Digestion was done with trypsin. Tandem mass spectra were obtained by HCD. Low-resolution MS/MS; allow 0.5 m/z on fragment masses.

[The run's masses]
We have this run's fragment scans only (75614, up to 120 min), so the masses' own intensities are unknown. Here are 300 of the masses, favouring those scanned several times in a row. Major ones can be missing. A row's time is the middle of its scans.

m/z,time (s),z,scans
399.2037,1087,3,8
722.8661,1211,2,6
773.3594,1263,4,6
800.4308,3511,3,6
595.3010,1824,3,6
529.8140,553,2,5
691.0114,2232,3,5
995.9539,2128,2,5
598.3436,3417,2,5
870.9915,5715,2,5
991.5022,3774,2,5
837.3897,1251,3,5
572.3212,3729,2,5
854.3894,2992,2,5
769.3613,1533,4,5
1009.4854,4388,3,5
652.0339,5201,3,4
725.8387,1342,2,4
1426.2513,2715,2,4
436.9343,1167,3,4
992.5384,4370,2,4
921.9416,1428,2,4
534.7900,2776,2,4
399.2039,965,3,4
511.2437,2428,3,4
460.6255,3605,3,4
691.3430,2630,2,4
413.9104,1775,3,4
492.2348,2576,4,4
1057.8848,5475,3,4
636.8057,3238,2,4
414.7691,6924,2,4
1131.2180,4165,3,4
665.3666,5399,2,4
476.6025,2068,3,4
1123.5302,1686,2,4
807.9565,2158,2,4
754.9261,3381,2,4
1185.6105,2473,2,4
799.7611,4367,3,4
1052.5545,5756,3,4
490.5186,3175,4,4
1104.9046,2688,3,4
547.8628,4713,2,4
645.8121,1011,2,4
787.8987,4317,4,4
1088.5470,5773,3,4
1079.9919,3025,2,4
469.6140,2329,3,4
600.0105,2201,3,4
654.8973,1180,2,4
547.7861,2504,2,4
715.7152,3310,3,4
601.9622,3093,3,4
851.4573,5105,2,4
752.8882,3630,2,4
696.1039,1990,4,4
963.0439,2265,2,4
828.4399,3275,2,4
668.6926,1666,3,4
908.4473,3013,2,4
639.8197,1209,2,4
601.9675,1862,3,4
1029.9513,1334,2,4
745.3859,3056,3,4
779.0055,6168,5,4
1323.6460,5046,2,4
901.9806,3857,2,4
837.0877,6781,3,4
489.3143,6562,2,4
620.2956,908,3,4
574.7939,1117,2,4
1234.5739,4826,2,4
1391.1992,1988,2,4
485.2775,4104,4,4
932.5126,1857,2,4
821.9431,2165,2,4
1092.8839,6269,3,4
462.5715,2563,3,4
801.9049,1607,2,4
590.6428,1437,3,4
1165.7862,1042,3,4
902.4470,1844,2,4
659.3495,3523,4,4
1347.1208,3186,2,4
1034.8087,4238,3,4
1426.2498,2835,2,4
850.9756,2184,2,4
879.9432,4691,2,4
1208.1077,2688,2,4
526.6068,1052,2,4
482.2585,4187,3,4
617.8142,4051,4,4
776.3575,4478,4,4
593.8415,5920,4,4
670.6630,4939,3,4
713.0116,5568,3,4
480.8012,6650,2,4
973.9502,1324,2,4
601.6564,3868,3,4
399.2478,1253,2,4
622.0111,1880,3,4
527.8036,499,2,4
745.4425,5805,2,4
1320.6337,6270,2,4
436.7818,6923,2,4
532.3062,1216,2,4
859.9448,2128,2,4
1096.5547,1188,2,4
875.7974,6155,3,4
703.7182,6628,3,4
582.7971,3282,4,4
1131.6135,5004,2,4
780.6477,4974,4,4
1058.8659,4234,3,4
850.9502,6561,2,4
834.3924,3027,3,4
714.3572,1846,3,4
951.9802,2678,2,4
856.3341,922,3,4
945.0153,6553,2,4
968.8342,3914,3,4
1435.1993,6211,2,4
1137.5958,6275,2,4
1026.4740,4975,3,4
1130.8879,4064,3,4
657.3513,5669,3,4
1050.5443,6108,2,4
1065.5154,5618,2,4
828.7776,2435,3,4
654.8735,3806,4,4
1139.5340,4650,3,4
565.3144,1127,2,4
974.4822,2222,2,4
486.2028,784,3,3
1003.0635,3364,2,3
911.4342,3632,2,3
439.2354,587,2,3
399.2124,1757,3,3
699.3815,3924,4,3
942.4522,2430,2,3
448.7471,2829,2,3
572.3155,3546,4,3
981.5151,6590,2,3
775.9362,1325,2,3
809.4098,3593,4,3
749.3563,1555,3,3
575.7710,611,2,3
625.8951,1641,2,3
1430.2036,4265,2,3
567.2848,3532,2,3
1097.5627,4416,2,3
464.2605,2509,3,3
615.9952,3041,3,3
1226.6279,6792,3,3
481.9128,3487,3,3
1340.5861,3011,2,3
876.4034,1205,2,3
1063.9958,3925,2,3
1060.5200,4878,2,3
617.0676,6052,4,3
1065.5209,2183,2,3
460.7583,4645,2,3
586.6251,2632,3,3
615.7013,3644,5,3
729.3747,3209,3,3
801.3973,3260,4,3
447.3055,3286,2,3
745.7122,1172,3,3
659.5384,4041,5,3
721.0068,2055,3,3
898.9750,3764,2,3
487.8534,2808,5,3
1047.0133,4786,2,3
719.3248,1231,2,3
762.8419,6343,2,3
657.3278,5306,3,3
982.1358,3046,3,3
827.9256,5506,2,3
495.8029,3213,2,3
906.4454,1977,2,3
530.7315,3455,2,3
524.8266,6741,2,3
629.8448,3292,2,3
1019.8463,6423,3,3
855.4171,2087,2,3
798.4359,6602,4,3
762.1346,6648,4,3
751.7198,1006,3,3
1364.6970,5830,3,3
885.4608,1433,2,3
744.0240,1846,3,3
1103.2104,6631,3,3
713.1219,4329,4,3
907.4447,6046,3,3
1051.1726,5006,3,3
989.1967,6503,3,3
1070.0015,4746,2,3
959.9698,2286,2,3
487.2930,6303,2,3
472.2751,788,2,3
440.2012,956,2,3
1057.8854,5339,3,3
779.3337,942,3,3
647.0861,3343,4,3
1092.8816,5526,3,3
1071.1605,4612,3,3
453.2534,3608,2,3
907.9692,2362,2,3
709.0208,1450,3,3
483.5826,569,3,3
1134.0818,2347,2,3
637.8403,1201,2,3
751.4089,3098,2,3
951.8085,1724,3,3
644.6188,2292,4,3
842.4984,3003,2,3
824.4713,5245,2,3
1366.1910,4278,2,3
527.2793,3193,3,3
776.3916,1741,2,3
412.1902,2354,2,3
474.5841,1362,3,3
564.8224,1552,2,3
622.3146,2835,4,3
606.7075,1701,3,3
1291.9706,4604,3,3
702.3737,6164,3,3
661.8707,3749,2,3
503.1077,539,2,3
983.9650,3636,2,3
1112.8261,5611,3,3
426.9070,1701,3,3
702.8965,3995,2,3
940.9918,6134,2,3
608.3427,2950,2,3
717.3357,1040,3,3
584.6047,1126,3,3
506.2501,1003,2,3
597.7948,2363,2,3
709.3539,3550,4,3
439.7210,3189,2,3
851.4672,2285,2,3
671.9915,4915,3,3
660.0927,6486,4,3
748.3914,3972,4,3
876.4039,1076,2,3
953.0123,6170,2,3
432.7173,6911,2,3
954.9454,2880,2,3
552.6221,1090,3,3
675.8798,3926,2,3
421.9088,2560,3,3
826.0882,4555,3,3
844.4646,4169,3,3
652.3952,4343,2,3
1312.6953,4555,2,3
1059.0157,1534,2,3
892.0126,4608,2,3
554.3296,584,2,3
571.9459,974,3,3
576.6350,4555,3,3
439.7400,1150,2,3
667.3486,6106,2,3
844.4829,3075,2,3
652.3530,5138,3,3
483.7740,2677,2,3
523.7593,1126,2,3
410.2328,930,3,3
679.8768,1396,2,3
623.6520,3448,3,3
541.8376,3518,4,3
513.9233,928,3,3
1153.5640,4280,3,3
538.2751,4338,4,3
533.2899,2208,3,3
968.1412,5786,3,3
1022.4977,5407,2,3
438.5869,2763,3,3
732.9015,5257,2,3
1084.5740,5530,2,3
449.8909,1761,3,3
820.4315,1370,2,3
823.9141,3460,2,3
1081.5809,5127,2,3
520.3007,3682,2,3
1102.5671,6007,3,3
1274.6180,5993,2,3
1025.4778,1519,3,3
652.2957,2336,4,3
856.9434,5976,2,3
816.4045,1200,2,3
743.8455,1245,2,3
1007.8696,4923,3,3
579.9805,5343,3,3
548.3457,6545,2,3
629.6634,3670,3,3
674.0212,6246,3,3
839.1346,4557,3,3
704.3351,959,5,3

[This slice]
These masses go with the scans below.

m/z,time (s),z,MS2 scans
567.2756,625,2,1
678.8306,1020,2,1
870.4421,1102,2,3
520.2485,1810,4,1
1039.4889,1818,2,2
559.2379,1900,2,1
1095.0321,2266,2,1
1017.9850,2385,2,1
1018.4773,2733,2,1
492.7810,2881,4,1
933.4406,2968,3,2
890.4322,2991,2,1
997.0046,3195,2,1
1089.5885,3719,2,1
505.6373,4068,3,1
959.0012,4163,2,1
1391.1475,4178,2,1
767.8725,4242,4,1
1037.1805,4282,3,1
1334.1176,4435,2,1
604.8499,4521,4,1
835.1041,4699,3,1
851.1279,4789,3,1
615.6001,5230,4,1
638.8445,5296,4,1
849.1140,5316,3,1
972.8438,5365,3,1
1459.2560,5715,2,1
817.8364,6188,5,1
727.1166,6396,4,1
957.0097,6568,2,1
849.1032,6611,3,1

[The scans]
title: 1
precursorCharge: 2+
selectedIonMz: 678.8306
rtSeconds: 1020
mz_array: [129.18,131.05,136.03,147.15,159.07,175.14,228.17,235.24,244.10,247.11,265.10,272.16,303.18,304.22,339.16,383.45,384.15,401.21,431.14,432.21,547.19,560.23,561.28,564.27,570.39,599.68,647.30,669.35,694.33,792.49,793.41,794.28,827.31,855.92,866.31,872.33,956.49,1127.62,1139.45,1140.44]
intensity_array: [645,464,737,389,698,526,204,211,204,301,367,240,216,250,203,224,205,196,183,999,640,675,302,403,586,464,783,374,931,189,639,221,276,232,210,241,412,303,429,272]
Ion assignments:
147.15: y1 +K
303.18: y2 +R
432.21: y3 +E
547.19: y4 +N[+0.9840]
694.33: y5 +F
793.41: y6 +V
956.49: y7 +Y
1127.62: y9 +GN
599.68: y10++ +A
159.07: b2 +SA
401.21: b5 +AGN
564.27: b6 +Y
129.18: y1-H2O
384.15: b5-NH3
792.49: b8-H2O
131.05: a2
669.35: precursor-H2O++
136.03: Y immonium
794.28: y6 13C
Match: SAAGNYVFN[+0.9840]ERK
Match confidence: strong, 95%

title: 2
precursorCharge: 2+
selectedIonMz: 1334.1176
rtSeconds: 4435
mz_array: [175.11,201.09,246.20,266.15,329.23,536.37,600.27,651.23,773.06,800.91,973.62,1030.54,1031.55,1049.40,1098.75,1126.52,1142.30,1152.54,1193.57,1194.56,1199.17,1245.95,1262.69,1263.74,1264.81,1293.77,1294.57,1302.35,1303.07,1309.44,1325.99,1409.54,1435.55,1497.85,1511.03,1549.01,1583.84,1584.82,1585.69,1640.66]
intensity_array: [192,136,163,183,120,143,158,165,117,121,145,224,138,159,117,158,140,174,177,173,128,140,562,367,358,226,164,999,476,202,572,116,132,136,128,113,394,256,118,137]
Ion assignments:
175.11: y1 +R
246.20: y2 +A
600.27: y5 +LLQ
973.62: y8 +PFE
1030.54: y9 +G
1193.57: y10 +Y
266.15: b2 +HQ
536.37: b5 +QAA
651.23: b6 +D
1031.55: y9 13C
Match: HQQAADNNMEFANYGPFELLQAR picked at isotope +3
Match confidence: weak, 50%
Alternative assignments: HQQAADNNMEFAN[+0.9840]YGPFELLQAR picked at isotope +2 (very weak, 15%); HQQAADN[+0.9840]NMEFANYGPFELLQAR picked at isotope +2 (very weak, 15%); HQQAADNN[+0.9840]MEFANYGPFELLQAR picked at isotope +2 (very weak, 10%)

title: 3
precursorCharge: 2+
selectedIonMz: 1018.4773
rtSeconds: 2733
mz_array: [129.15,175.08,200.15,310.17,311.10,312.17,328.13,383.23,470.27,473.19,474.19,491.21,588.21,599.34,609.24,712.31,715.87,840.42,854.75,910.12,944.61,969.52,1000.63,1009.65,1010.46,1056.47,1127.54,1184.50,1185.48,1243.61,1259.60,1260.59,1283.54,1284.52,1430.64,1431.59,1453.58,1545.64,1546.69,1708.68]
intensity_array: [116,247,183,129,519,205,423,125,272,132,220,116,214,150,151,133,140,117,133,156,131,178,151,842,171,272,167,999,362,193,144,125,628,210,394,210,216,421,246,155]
Ion assignments:
175.08: y1 +R
312.17: y2 +H
383.23: y3 +A
470.27: y4 +S
599.34: y5 +E
712.31: y6 +L
840.42: y7 +Q
969.52: y8 +E
1056.47: y9 +S
1127.54: y10 +A
1184.50: y11 +G
1283.54: y12 +V
1430.64: y13 +F
715.87: y13++
1545.64: y14 +N[+0.9840]
1708.68: y15 +Y
854.75: y15++
200.15: b2 +QA
328.13: b3 +Q
491.21: b4 +Y
910.12: y16-H2O++
310.17: b3-H2O
311.10: b3-NH3
473.19: b4-H2O
474.19: b4-NH3
588.21: b5-H2O
1009.65: precursor-H2O++
1185.48: y11 13C
1284.52: y12 13C
1431.59: y13 13C
1546.69: y14 13C
Match: QAQYN[+0.9840]FVGASEQLESAHR
Match confidence: very strong, 98%

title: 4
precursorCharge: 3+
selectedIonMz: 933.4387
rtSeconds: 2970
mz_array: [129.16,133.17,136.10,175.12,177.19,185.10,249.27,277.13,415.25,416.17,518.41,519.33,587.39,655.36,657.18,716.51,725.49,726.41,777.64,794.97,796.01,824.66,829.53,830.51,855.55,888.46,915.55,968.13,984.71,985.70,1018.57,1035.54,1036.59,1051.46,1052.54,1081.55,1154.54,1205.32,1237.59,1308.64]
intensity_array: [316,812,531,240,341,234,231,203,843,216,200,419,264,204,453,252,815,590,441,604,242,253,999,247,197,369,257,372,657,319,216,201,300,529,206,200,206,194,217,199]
Ion assignments:
175.12: y1 +R
587.39: y5
888.46: y8 +SVD
1051.46: y9 +Y
1237.59: y11 +SV
1308.64: y12 +A
968.13: y17++
1018.57: y18++ +T
1154.54: y21++ +GSQ
1205.32: y22++ +T
824.66: b15++
136.10: Y immonium
1052.54: y9 13C
Match: QFNTGSQTADNYYASVYSVDQGVKR
Match confidence: strong, 90%

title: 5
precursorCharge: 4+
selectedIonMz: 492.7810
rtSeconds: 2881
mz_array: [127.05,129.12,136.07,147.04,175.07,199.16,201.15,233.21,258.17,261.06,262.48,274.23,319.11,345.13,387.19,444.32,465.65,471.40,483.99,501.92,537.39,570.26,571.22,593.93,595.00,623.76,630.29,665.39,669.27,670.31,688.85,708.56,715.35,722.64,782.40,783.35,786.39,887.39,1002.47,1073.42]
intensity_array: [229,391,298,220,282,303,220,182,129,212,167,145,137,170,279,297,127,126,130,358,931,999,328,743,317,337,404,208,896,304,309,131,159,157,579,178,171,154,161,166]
Ion assignments:
147.04: y1 +K
261.06: y2 +N
715.35: y6
786.39: y7 +A
887.39: y8 +T
444.32: y8++
1002.47: y9 +D
501.92: y9++
1073.42: y10 +A
537.39: y10++
593.93: y11++ +I
570.26: b5
669.27: b6 +V
782.40: b7 +L
483.99: b9++ +IA
129.12: y1-H2O
571.22: b5 13C
670.31: b6 13C
783.35: b7 13C
Match: ARNIDVLIADTAGRLQNK
Match confidence: very strong, 99%

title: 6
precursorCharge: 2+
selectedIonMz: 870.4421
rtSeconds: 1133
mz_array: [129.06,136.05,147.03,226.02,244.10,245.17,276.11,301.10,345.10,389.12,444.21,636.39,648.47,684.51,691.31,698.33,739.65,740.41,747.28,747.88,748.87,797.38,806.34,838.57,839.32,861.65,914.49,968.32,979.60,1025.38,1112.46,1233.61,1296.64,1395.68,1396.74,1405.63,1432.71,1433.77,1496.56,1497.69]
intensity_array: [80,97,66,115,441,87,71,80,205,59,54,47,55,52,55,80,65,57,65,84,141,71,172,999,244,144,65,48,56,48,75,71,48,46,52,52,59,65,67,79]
Ion assignments:
147.03: y1 +K
244.10: y2 +P
345.10: y3 +T
444.21: y4 +V
979.60: y8
276.11: b2 +M[+15.9949]Q
389.12: b3 +L
1296.64: b10
1395.68: b11 +V
698.33: b11++
1496.56: b12 +T
748.87: b12++
129.06: y1-H2O
226.02: y2-H2O
861.65: precursor-H2O++
Match: M[+15.9949]QLNEELRHEVTPK
Match confidence: very strong, 99%

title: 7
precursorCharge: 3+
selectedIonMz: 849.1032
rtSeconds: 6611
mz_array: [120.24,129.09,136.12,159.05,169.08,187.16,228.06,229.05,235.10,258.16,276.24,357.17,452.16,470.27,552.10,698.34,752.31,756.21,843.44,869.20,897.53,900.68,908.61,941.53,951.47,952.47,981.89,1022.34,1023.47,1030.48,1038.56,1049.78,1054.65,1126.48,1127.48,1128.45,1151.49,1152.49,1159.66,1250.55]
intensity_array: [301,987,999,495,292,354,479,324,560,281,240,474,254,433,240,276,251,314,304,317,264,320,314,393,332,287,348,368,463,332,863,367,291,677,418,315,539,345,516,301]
Ion assignments:
276.24: y2 +EK
752.31: y6
951.47: y8 +AQ
1151.49: y10 +EA
1250.55: y11 +V
908.61: y16++
981.89: y17++ +F
1038.56: y18++ +I
1159.66: y20++ +EI
129.09: b2 +GA
228.06: b3 +V
357.17: b4 +E
470.27: b5 +I
698.34: b13++
258.16: y2-H2O
452.16: b5-H2O
897.53: b9-H2O or b17++
843.44: precursor-H2O+++
120.24: F immonium
136.12: Y immonium
1152.49: y10 13C
Match: GAVEIIFKGHQDVEAAQAE[+14.0157]YVEK
Match confidence: weak, 55%
Alternative assignments: GAVEIIFKGHQDVEAAQAEYVE[+14.0157]K (very weak, 15%)

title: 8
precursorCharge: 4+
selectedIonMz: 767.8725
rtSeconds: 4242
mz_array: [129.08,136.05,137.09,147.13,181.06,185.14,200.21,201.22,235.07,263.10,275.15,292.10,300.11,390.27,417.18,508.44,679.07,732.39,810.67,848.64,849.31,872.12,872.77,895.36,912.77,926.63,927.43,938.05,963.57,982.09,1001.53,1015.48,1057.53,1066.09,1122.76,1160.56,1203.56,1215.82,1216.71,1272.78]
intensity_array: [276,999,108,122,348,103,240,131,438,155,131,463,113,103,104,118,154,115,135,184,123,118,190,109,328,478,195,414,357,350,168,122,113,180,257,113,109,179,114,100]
Ion assignments:
147.13: y1 +K
390.27: y3 +RS
732.39: y6 +NLD
895.36: y7 +Y
1001.53: y17++
1066.09: y18++ +E
1122.76: y19++ +L
1215.82: y21++ +SV
848.64: y22+++ +L
872.12: y23+++ +A
926.63: y24+++ +Y
292.10: b2 +YQ
129.08: y1-H2O
275.15: b2-NH3
136.05: Y immonium
Match: YQYALSVLEKPMDFTGNDTYNLDRSK
Match confidence: strong, 90%

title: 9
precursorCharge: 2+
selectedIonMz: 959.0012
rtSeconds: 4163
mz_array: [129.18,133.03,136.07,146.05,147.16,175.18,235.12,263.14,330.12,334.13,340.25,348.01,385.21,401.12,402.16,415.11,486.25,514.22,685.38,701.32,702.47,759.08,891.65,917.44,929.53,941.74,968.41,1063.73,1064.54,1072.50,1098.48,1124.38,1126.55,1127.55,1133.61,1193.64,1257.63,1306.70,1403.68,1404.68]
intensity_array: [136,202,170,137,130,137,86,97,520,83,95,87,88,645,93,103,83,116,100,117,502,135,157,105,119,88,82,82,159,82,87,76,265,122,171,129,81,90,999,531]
Ion assignments:
701.32: y7
917.44: y9 +TD
1064.54: y10 +F
1193.64: y11 +E
1306.70: y12 +L
1403.68: y13 +P
702.47: y13++
759.08: y14++ +L
330.12: b3 +DDV
401.12: b4 +A
514.22: b5 +L
486.25: a5
402.16: b4 13C
1404.68: y13 13C
Match: DDVALPLEFTDAAANKVK
Match confidence: very strong, 99%

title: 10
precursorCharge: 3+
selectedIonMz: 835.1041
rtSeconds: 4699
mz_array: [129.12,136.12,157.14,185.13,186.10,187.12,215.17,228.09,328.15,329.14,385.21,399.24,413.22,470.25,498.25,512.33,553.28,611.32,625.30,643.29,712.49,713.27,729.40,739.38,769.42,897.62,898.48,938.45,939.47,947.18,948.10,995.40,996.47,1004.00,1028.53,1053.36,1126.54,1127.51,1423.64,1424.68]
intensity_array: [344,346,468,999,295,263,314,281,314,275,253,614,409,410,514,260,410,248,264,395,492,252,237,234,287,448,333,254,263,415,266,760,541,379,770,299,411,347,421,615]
Ion assignments:
553.28: y5
938.45: y10
995.40: y11 +G
1126.54: y12 +M
1423.64: y15 +PSL
712.49: y15++
769.42: y16++ +N
897.62: y19++ +NAA
947.18: y20++ +V
1004.00: y21++ +I
1053.36: y22++ +V
185.13: b2 +LA
399.24: b4 +VD
498.25: b5 +V
611.32: b6 +I
157.14: a2
996.47: y11 13C
1127.51: y12 13C
Match: LAVDVIVNAANPSLMGGGGVDGAIHR
Match confidence: strong, 90%

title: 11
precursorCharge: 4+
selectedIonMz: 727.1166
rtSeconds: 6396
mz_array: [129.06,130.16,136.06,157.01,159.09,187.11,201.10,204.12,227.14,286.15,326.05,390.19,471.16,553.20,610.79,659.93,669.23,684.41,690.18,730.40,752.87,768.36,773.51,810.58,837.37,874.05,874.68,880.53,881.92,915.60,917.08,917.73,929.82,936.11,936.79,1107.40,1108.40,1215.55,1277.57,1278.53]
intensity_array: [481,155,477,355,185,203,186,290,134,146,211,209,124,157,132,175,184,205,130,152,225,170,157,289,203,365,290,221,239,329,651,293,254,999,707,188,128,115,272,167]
Ion assignments:
204.12: y2 +GK
390.19: y4 +SV
553.20: y5 +Y
1107.40: y9
610.79: y10++ +L
1277.57: y11 +G
768.36: y13++ +EK
881.92: y15++ +DI
874.05: y23+++
936.11: y25+++ +GE
157.01: b2 +VG
286.15: b3 +E
129.06: a2 or y1-H2O
187.11: y2-NH3 or b4++
917.08: y24+++ or y16++
136.06: Y immonium
1108.40: y9 13C
1278.53: y11 13C
Match: VGESLDRTTIADIEKGLEDFYYSVGK
Match confidence: very strong, 99%

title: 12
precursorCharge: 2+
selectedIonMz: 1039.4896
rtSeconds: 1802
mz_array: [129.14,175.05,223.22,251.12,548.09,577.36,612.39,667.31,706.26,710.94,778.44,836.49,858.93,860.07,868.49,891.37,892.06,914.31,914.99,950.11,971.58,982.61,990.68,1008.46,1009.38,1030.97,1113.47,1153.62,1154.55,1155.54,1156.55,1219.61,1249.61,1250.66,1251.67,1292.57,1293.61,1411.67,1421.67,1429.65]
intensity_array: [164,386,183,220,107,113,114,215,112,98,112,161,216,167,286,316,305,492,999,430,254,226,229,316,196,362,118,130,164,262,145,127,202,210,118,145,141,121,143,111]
Ion assignments:
175.05: y1 +R
667.31: y5
1008.46: y8 +PED
1155.54: y9 +F
1292.57: y10 +H
1429.65: y11 +H
914.31: y15++
251.12: b2 +HL
1411.67: b12
223.22: a2
706.26: b12++ or y11-H2O++
1009.38: y8 13C
1156.55: y9 13C
1293.61: y10 13C
Match: HLPEATHHFPEDYITDR
Match confidence: very strong, 99%

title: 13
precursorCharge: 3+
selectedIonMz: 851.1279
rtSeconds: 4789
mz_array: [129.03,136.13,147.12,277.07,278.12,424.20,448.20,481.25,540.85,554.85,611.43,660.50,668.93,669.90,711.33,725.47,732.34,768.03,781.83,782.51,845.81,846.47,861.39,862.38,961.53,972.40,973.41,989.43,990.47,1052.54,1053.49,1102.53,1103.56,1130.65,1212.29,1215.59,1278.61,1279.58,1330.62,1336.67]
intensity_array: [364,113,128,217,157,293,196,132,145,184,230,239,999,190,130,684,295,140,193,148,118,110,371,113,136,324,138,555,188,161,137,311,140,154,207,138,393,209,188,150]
Ion assignments:
147.12: y1 +K
278.12: y2 +M
448.20: y4 +GL
732.34: y7 +GNI
861.39: y8 +E
989.43: y9 +Q
1102.53: y10 +I
1215.59: y11 +L
1330.62: y12 +D
1130.65: y20++
1212.29: y21++ +Y
961.53: b8
481.25: b8++
554.85: b9++ +F
611.43: b10++ +L
1336.67: b11 +D
668.93: b11++
725.47: b12++ +L
781.83: b13++ +I
845.81: b14++ +Q
1052.54: b18++
129.03: y1-H2O
972.40: y9-NH3
136.13: Y immonium
862.38: y8 13C
973.41: y9-NH3 13C
990.47: y9 13C
1103.56: y10 13C
Match: KYTNRGLQFLDLIQEGNIGLMK
Match confidence: very strong, 99%

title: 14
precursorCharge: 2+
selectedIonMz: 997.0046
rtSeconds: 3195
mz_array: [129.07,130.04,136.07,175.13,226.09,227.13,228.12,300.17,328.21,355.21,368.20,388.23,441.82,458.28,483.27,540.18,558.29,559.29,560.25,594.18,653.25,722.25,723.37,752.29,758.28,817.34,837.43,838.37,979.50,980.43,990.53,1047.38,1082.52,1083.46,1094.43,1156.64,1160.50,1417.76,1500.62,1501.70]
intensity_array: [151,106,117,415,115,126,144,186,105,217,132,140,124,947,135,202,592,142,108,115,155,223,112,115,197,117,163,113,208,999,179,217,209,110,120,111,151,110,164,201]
Ion assignments:
483.27: y5
837.43: y8 +PEK
1094.43: y10 +EQ
300.17: b3 +GEI
1156.64: b12
226.09: y2-H2O
227.13: y2-NH3
368.20: y4-H2O
722.25: y7-H2O
723.37: y7-H2O 13C
838.37: y8 13C
Match: GEILGGMAAVEQPEKPAAQP
Match confidence: weak, 60%

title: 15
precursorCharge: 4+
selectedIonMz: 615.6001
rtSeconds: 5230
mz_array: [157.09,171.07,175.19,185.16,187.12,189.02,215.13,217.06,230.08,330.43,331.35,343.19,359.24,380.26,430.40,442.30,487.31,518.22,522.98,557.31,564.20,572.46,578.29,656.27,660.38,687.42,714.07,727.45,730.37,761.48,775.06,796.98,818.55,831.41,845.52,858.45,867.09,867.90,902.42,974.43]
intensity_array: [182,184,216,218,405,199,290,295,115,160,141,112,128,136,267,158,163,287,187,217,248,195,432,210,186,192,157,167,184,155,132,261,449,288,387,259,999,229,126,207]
Ion assignments:
175.19: y1 +R
974.43: y8
818.55: y15++
867.09: y16++ +P
578.29: y16+++
902.42: y17++ +A
215.13: b2 +TL
557.31: b5 +LTQ
656.27: b6 +V
727.45: b7 +A
157.09: y1-H2O
187.12: a2
Match: TLLTQVAPPGVTAHVVDVAK[+43.0058]MIR
Match confidence: very weak, 30%

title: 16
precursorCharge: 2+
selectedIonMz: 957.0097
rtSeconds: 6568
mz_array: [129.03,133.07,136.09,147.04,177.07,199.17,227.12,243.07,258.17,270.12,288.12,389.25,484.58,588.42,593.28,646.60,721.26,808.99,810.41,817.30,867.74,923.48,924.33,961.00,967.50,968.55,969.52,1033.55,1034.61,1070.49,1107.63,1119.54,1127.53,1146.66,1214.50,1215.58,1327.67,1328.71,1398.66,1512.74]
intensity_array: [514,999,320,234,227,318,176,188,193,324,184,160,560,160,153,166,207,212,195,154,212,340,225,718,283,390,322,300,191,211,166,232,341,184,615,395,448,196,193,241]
Ion assignments:
810.41: y7
923.48: y8 +L
1070.49: y9 +F
1127.53: y10 +G
1214.50: y11 +S
1327.67: y12 +L
1398.66: y13 +A
1512.74: y14 +N
147.04: a2
270.12: b3-H2O or y2-H2O
288.12: b3 or y2
136.09: Y immonium
924.33: y8 13C
1215.58: y11 13C
1328.71: y12 13C
Match: SSLLNALSGFLSYQGSLR
Match confidence: strong, 95%

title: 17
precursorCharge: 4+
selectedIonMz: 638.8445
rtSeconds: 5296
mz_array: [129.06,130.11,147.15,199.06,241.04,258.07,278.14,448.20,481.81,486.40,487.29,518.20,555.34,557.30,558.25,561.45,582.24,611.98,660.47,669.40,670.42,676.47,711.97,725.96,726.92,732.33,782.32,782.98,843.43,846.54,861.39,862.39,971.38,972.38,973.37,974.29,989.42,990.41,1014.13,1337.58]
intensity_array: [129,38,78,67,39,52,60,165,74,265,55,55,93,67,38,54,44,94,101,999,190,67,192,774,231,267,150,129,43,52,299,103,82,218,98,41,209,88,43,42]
Compared with scan 13, this peptide measures about 0.99 Da heavier. The peaks in common include that scan's b12++, b13++, y1, y2, y4, y7, y8 and y9.
Ion assignments:
147.15: y1 +K
278.14: y2 +M
448.20: y4 +GL
561.45: y5 +I
732.33: y7 +GN
861.39: y8 +E
989.42: y9 +Q
481.81: b8++
555.34: b9++ +F
611.98: b10++ +L
1337.58: b11 +D
669.40: b11++
725.96: b12++ +L
782.32: b13++ +I
846.54: b14++ +Q
129.06: y1-H2O
843.43: y8-H2O
971.38: y9-H2O
972.38: y9-NH3
1014.13: y18-H2O++
660.47: b11-H2O++
862.39: y8 13C
973.37: y9-NH3 13C
990.41: y9 13C
Match: KYTN[+0.9840]RGLQFLDLIQEGNIGLMK
Match confidence: weak, 60%
Alternative assignments: KYTNRGLQ[+0.9840]FLDLIQEGNIGLMK (very weak, 30%)

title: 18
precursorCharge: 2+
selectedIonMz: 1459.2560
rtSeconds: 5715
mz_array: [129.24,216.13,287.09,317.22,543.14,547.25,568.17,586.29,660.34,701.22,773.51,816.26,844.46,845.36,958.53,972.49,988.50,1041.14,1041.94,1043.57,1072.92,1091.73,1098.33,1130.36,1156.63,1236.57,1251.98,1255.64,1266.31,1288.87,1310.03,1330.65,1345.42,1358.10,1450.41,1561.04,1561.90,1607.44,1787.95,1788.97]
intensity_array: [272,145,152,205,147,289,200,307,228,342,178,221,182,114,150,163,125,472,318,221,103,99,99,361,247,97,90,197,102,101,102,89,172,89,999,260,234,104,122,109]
Ion assignments:
317.22: y3 +GLK
547.25: y5 +TE
660.34: y6 +I
773.51: y7 +I
844.46: y8 +A
972.49: y9 +Q
1043.57: y10 +A
1156.63: y11 +L
1255.64: y12 +V
1787.95: y18
1266.31: y26++
1310.03: y27++ +S
1345.42: y28++ +A
586.29: b6
701.22: b7 +N[+0.9840]
816.26: b8 +D
958.53: b10 +AA
1130.36: b12 +GD
1072.92: b23++
1236.57: b26++ +IIT
129.24: y1-H2O
568.17: b6-H2O
1450.41: precursor-H2O++
845.36: y8 13C
1788.97: y18 13C
Match: EVASKAN[+0.9840]DAAGDGTTTATVLAQAIITEGLK
Match confidence: very strong, 98%

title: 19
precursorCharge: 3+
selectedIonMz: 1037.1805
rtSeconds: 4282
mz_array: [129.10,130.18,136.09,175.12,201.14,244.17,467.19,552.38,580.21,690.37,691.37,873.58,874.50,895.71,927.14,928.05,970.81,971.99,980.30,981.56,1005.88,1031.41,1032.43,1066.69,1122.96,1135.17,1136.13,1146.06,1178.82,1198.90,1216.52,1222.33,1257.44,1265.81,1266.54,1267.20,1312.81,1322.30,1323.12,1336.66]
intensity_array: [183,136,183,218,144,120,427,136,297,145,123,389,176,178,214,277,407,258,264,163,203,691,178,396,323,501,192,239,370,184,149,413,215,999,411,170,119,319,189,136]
Ion assignments: nothing assigned
Match: none found

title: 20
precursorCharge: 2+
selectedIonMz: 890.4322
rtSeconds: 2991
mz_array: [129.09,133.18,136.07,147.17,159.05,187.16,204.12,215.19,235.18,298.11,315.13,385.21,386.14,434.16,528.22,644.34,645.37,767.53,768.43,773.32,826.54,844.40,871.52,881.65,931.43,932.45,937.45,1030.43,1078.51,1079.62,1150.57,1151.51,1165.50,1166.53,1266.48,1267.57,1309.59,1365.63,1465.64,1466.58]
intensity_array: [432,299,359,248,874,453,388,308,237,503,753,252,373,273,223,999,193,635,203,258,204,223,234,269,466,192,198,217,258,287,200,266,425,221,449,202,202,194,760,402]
Ion assignments:
147.17: y1 +K
434.16: y4 +TGE
644.34: y6 +PL
773.32: y7 +E
844.40: y8 +A
931.43: y9 +S
1078.51: y10 +F
1165.50: y11 +S
1266.48: y12 +T
1465.64: y14 +AQ
315.13: b2 +WQ
386.14: b3 +A
129.09: y1-H2O
298.11: b2-NH3
881.65: precursor-H2O++
645.37: y6 13C
932.45: y9 13C
1166.53: y11 13C
1267.57: y12 13C
1466.58: y14 13C
Match: WQAQTSFSAEPLTGEK
Match confidence: very strong, 99%

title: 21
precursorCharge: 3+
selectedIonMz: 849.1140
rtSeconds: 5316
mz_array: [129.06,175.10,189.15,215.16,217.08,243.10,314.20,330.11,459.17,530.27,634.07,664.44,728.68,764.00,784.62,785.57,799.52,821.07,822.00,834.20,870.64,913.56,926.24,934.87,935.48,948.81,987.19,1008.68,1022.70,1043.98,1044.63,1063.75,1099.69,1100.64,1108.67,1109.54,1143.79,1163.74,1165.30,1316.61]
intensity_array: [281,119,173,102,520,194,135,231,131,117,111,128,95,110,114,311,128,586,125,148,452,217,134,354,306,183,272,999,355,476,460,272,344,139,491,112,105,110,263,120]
Ion assignments:
175.10: y1 +R
664.44: y11++
728.68: y12++ +E
785.57: y13++ +L
821.07: y14++ +A
870.64: y15++ +V
934.87: y16++ +E
1008.68: y17++ +F
1043.98: y18++ +A
1108.67: y19++ +E
1165.30: y20++ +L
217.08: b2 +SE
330.11: b3 +L
459.17: b4 +E
530.27: b5 +A
926.24: y16-H2O++
1099.69: y19-H2O++
834.20: b15-H2O++
189.15: a2
Match: SELEAFEVALENVRPTVEVK[+43.0058]SR
Match confidence: weak, 55%

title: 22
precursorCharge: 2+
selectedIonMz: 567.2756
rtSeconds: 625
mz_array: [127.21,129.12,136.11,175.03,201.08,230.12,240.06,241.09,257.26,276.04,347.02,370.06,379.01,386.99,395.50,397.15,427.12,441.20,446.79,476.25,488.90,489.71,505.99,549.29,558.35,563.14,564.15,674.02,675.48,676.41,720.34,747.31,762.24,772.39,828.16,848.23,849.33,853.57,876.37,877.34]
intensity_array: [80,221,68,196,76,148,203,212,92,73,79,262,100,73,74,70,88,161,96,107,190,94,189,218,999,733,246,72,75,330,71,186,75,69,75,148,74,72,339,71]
Ion assignments:
175.03: y1 +R
276.04: y2 +T
347.02: y3 +A
476.25: y4 +E
563.14: y5 +S
676.41: y6 +I
747.31: y7 +A
876.37: y8 +E
386.99: b3 +QEE
240.06: b2-H2O
241.09: b2-NH3
370.06: b3-NH3
441.20: b4-NH3
230.12: a2
558.35: precursor-H2O++
564.15: y5 13C
877.34: y8 13C
Match: QEEAISEATR
Match confidence: very strong, 99%

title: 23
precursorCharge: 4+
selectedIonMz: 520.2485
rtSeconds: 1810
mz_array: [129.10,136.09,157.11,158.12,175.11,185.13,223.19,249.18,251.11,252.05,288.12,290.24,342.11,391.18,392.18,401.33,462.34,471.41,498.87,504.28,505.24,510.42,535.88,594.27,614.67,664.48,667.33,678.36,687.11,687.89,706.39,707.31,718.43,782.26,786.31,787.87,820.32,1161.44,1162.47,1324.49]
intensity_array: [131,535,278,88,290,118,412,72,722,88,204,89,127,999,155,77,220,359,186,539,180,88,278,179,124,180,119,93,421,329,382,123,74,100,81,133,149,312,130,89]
Same neutral mass as scan 12, at another charge and at about the same time. Shared peaks include that scan's b2, y1 and y5.
Ion assignments:
175.11: y1 +R
290.24: y2 +D
391.18: y3 +T
504.28: y4 +I
667.33: y5 +Y
782.26: y6 +D
251.11: b2 +HL
786.31: b7
462.34: b8++ +H
535.88: b9++ +F
706.39: b12++ +PED
471.41: b12+++
787.87: b13++ +Y
157.11: y1-H2O
223.19: a2
136.09: Y immonium
392.18: y3 13C
505.24: y4 13C
Match: HLPEATHHFPEDYITDR
Match confidence: very strong, 99%

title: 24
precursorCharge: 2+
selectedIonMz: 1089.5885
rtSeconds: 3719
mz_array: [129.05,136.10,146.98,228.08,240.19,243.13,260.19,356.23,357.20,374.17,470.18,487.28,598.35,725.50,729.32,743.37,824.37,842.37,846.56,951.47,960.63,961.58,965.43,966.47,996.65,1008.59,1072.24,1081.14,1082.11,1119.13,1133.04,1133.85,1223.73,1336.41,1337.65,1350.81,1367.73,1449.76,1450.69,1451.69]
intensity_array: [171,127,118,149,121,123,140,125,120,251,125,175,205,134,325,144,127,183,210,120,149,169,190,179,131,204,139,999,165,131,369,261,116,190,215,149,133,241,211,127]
Ion assignments:
146.98: y1 +K
260.19: y2 +I
374.17: y3 +N
487.28: y4 +L
729.32: y6 +NQ
842.37: y7 +I
1223.73: b10
1336.41: b11 +L
1449.76: b12 +I
725.50: b12++
846.56: b14++ +NQ
129.05: y1-H2O
243.13: y2-NH3
356.23: y3-H2O
470.18: y4-NH3
598.35: y5-NH3
824.37: y7-H2O
240.19: b2-H2O
136.10: Y immonium
1450.69: b12 13C
Match: QELANARYNYLINQLNIK
Match confidence: very strong, 99%

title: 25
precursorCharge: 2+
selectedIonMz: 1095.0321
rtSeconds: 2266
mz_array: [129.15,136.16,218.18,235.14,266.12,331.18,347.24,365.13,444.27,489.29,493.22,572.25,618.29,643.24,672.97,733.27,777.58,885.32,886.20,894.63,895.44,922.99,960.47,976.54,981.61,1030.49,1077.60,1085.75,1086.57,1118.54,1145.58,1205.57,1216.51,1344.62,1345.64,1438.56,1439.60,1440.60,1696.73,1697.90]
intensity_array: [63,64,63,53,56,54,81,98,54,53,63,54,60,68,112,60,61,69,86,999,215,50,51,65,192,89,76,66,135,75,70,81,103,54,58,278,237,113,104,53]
Ion assignments:
489.29: y5
618.29: y6 +E
733.27: y7 +D
960.47: y9 +QV
1118.54: y11 +GT
1205.57: y12 +S
1696.73: y17
981.61: y19++ +HQ
365.13: b3 +NLH
493.22: b4 +Q
347.24: b3-H2O
1438.56: b14-H2O
1439.60: b14-H2O 13C
1697.90: y17 13C
Match: NLHQSGFSLSGTQVDEGVRSA
Match confidence: strong, 90%

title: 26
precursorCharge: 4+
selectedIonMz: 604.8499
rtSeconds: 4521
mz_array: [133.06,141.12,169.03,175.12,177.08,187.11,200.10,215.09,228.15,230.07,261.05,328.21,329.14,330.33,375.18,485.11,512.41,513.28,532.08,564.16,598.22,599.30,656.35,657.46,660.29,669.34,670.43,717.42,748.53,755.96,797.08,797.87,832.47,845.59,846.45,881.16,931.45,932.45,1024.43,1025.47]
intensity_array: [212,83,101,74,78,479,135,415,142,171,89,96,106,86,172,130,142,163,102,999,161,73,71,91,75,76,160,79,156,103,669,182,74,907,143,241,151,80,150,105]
Ion assignments:
175.12: y1 +R
717.42: y6
832.47: y7 +D
931.45: y8 +V
670.43: y12++
748.53: y14++ +GV
797.08: y15++ +P
845.59: y16++ +P
564.16: y16+++
881.16: y17++ +A
215.09: b2 +TL
328.21: b3 +L
656.35: b6 +TQV
187.11: a2
932.45: y8 13C
Match: TLLTQVAPPGVTAHVVDVAKMIR
Match confidence: very strong, 99%

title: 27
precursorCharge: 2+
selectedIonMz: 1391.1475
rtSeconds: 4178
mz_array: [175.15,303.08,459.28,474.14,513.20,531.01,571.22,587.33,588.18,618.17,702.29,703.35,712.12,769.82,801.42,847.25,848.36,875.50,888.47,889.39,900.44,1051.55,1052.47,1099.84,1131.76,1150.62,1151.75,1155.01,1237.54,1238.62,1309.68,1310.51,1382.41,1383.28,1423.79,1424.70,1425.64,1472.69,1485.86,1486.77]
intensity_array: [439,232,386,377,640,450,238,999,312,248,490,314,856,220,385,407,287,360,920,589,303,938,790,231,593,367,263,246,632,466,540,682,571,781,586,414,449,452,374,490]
Compared with scan 4, this peptide measures about 17.01 Da lighter. The peaks in common include scan 4's y1, y5, y8, y9, y11 and y21++.
Ion assignments:
175.15: y1 +R
303.08: y2 +K
459.28: y4 +GV
587.33: y5 +Q
702.29: y6 +D
801.42: y7 +V
888.47: y8 +S
1051.55: y9 +Y
1150.62: y10 +V
1237.54: y11 +S
1155.01: y21++
474.14: b4
618.17: b6 +GS
847.25: b8 +QT
1310.51: b12
513.20: b5-H2O
900.44: b9-H2O
1382.41: precursor-H2O++
588.18: y5 13C
848.36: b8 13C
889.39: y8 13C
1052.47: y9 13C
1151.75: y10 13C
1238.62: y11 13C
Match: [-17.0265]-QFNTGSQTADNYYASVYSVDQGVKR
Match confidence: very strong, 99%

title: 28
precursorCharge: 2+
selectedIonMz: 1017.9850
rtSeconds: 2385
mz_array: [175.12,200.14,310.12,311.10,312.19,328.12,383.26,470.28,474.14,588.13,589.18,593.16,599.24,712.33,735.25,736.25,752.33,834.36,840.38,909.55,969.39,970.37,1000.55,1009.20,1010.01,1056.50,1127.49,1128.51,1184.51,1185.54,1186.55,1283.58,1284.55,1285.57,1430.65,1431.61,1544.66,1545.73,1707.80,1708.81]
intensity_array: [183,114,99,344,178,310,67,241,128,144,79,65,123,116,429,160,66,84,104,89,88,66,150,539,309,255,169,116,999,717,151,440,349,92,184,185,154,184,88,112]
Against scan 3, this peptide measures about 0.98 Da lighter. Recurring here: scan 3's y6, y7, y8, y9, y10, y11, y12 and y13.
Ion assignments:
175.12: y1 +R
383.26: y3 +AH
470.28: y4 +S
599.24: y5 +E
712.33: y6 +L
840.38: y7 +Q
969.39: y8 +E
1056.50: y9 +S
1127.49: y10 +A
1184.51: y11 +G
593.16: y11++
1283.58: y12 +V
1430.65: y13 +F
1544.66: y14 +N
1707.80: y15 +Y
200.14: b2 +QA
328.12: b3 +Q
752.33: b6 +YNF
909.55: y16-H2O++
310.12: b3-H2O
311.10: b3-NH3
474.14: b4-NH3
588.13: b5-NH3
735.25: b6-NH3
834.36: b7-NH3
1009.20: precursor-H2O++
736.25: b6-NH3 13C
970.37: y8 13C
1128.51: y10 13C
1185.54: y11 13C
1284.55: y12 13C
1431.61: y13 13C
1545.73: y14 13C
1708.81: y15 13C
Match: QAQYNFVGASEQLESAHR
Match confidence: very strong, 99%

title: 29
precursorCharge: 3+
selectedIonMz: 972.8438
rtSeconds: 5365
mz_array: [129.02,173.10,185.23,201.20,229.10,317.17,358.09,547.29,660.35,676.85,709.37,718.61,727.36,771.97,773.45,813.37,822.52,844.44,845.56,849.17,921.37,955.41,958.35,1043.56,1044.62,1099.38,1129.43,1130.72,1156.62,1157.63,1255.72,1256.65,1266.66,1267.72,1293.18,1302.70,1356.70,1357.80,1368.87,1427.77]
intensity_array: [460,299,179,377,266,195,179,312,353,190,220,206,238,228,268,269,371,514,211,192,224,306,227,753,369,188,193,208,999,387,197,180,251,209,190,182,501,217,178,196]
Against scan 18, the neutral mass is about 0.99 Da lighter. The peaks in common include scan 18's y3, y5, y6, y7, y8, y10, y11 and y12.
Ion assignments:
317.17: y3 +GLK
547.29: y5 +TE
660.35: y6 +I
773.45: y7 +I
844.44: y8 +A
1043.56: y10 +AQ
1156.62: y11 +L
1255.72: y12 +V
1356.70: y13 +T
1427.77: y14 +A
229.10: b2 +EV
1129.43: b12
129.02: y1-H2O
771.97: b17-H2O++
822.52: b18-H2O++
201.20: a2
845.56: y8 13C
1044.62: y10 13C
1157.63: y11 13C
1256.65: y12 13C
1357.80: y13 13C
Match: EVASKANDAAGDGTTTATVLAQAIITEGLK
Match confidence: strong, 90%

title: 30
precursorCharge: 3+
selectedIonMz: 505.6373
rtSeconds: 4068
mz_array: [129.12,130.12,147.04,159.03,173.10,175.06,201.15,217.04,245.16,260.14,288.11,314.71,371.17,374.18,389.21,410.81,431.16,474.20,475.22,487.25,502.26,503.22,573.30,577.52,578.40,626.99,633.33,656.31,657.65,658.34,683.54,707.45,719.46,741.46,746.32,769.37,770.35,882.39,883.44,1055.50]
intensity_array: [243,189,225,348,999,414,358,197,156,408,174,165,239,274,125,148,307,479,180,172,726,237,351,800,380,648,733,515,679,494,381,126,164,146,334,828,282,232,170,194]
Ion assignments:
147.04: y1 +K
260.14: y2 +I
389.21: y3 +E
502.26: y4 +L
633.33: y5 +M
746.32: y6 +I
374.18: y6++
657.65: y11++
707.45: y12++ +V
201.15: b2 +TV
656.31: b6
769.37: b7 +L
882.39: b8 +I
129.12: y1-H2O
371.17: y3-H2O
173.10: a2
503.22: y4 13C
770.35: b7 13C
883.44: b8 13C
Match: TVVREALIMLEIK
Match confidence: very strong, 99%

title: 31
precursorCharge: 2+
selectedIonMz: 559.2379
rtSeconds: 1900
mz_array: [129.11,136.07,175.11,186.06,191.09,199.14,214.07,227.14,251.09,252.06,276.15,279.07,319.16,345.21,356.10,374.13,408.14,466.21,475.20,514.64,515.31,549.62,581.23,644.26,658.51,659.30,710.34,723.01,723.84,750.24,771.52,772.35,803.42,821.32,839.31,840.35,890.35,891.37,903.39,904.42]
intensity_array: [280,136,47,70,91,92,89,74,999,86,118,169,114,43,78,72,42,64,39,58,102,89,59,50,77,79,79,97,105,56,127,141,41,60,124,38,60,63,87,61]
Ion assignments:
191.09: y2 +TA
319.16: y3 +K
466.21: y4 +F
581.23: y5 +D
710.34: y6 +E
839.31: y7 +E
279.07: b2 +DY
408.14: b3 +E
821.32: y7-H2O
251.09: a2
136.07: Y immonium
840.35: y7 13C
Match: DYEEDFKTA
Match confidence: very strong, 99%

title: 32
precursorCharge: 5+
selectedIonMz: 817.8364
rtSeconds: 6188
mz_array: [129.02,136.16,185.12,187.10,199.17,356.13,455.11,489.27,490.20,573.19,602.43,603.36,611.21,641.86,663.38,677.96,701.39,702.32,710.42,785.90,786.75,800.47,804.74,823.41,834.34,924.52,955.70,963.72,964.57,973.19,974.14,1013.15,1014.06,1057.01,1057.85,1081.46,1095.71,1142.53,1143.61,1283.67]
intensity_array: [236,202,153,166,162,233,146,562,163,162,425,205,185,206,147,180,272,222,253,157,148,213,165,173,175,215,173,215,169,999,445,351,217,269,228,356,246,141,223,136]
Ion assignments:
489.27: y5
602.43: y6 +L
701.39: y7 +V
800.47: y8 +V
641.86: y13++
710.42: y14++ +H
924.52: y18++
973.19: y19++ +P
785.90: b14++
834.34: b15++ +P
963.72: b17++ +EE
1013.15: b18++ +V
187.10: b2-H2O
1143.61: b10 or y22++
490.20: y5 13C
603.36: y6 13C
Match: FGINENMTHVEKGLPEEVIPDLAEHLQAGIVVLGTVGR picked at isotope +3
Match confidence: strong, 90%

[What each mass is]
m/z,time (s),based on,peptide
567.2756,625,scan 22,QEEAISEATR
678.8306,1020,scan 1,SAAGNYVFN[+0.9840]ERK
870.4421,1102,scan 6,M[+15.9949]QLNEELRHEVTPK
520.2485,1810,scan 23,HLPEATHHFPEDYITDR
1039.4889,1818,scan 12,HLPEATHHFPEDYITDR
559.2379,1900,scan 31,DYEEDFKTA
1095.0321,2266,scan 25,NLHQSGFSLSGTQVDEGVRSA
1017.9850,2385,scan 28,QAQYNFVGASEQLESAHR
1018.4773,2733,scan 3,QAQYN[+0.9840]FVGASEQLESAHR
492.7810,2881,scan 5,ARNIDVLIADTAGRLQNK
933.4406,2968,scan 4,QFNTGSQTADNYYASVYSVDQGVKR
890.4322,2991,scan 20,WQAQTSFSAEPLTGEK
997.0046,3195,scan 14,GEILGGMAAVEQPEKPAAQP (uncertain)
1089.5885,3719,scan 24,QELANARYNYLINQLNIK
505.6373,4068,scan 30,TVVREALIMLEIK
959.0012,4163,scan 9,DDVALPLEFTDAAANKVK
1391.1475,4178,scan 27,[-17.0265]-QFNTGSQTADNYYASVYSVDQGVKR
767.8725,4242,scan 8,YQYALSVLEKPMDFTGNDTYNLDRSK
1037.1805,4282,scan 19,unknown
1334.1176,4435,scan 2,HQQAADNNMEFANYGPFELLQAR picked at isotope +3 (uncertain)
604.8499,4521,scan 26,TLLTQVAPPGVTAHVVDVAKMIR
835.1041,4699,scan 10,LAVDVIVNAANPSLMGGGGVDGAIHR
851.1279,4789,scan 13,KYTNRGLQFLDLIQEGNIGLMK
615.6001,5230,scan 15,TLLTQVAPPGVTAHVVDVAK[+43.0058]MIR (only a guess)
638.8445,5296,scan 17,KYTN[+0.9840]RGLQFLDLIQEGNIGLMK (site uncertain)
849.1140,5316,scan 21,SELEAFEVALENVRPTVEVK[+43.0058]SR (uncertain)
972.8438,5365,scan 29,EVASKANDAAGDGTTTATVLAQAIITEGLK
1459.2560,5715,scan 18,EVASKAN[+0.9840]DAAGDGTTTATVLAQAIITEGLK
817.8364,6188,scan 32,FGINENMTHVEKGLPEEVIPDLAEHLQAGIVVLGTVGR picked at isotope +3
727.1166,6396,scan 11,VGESLDRTTIADIEKGLEDFYYSVGK
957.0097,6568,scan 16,SSLLNALSGFLSYQGSLR
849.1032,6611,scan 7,GAVEIIFKGHQDVEAAQAE[+14.0157]YVEK (uncertain)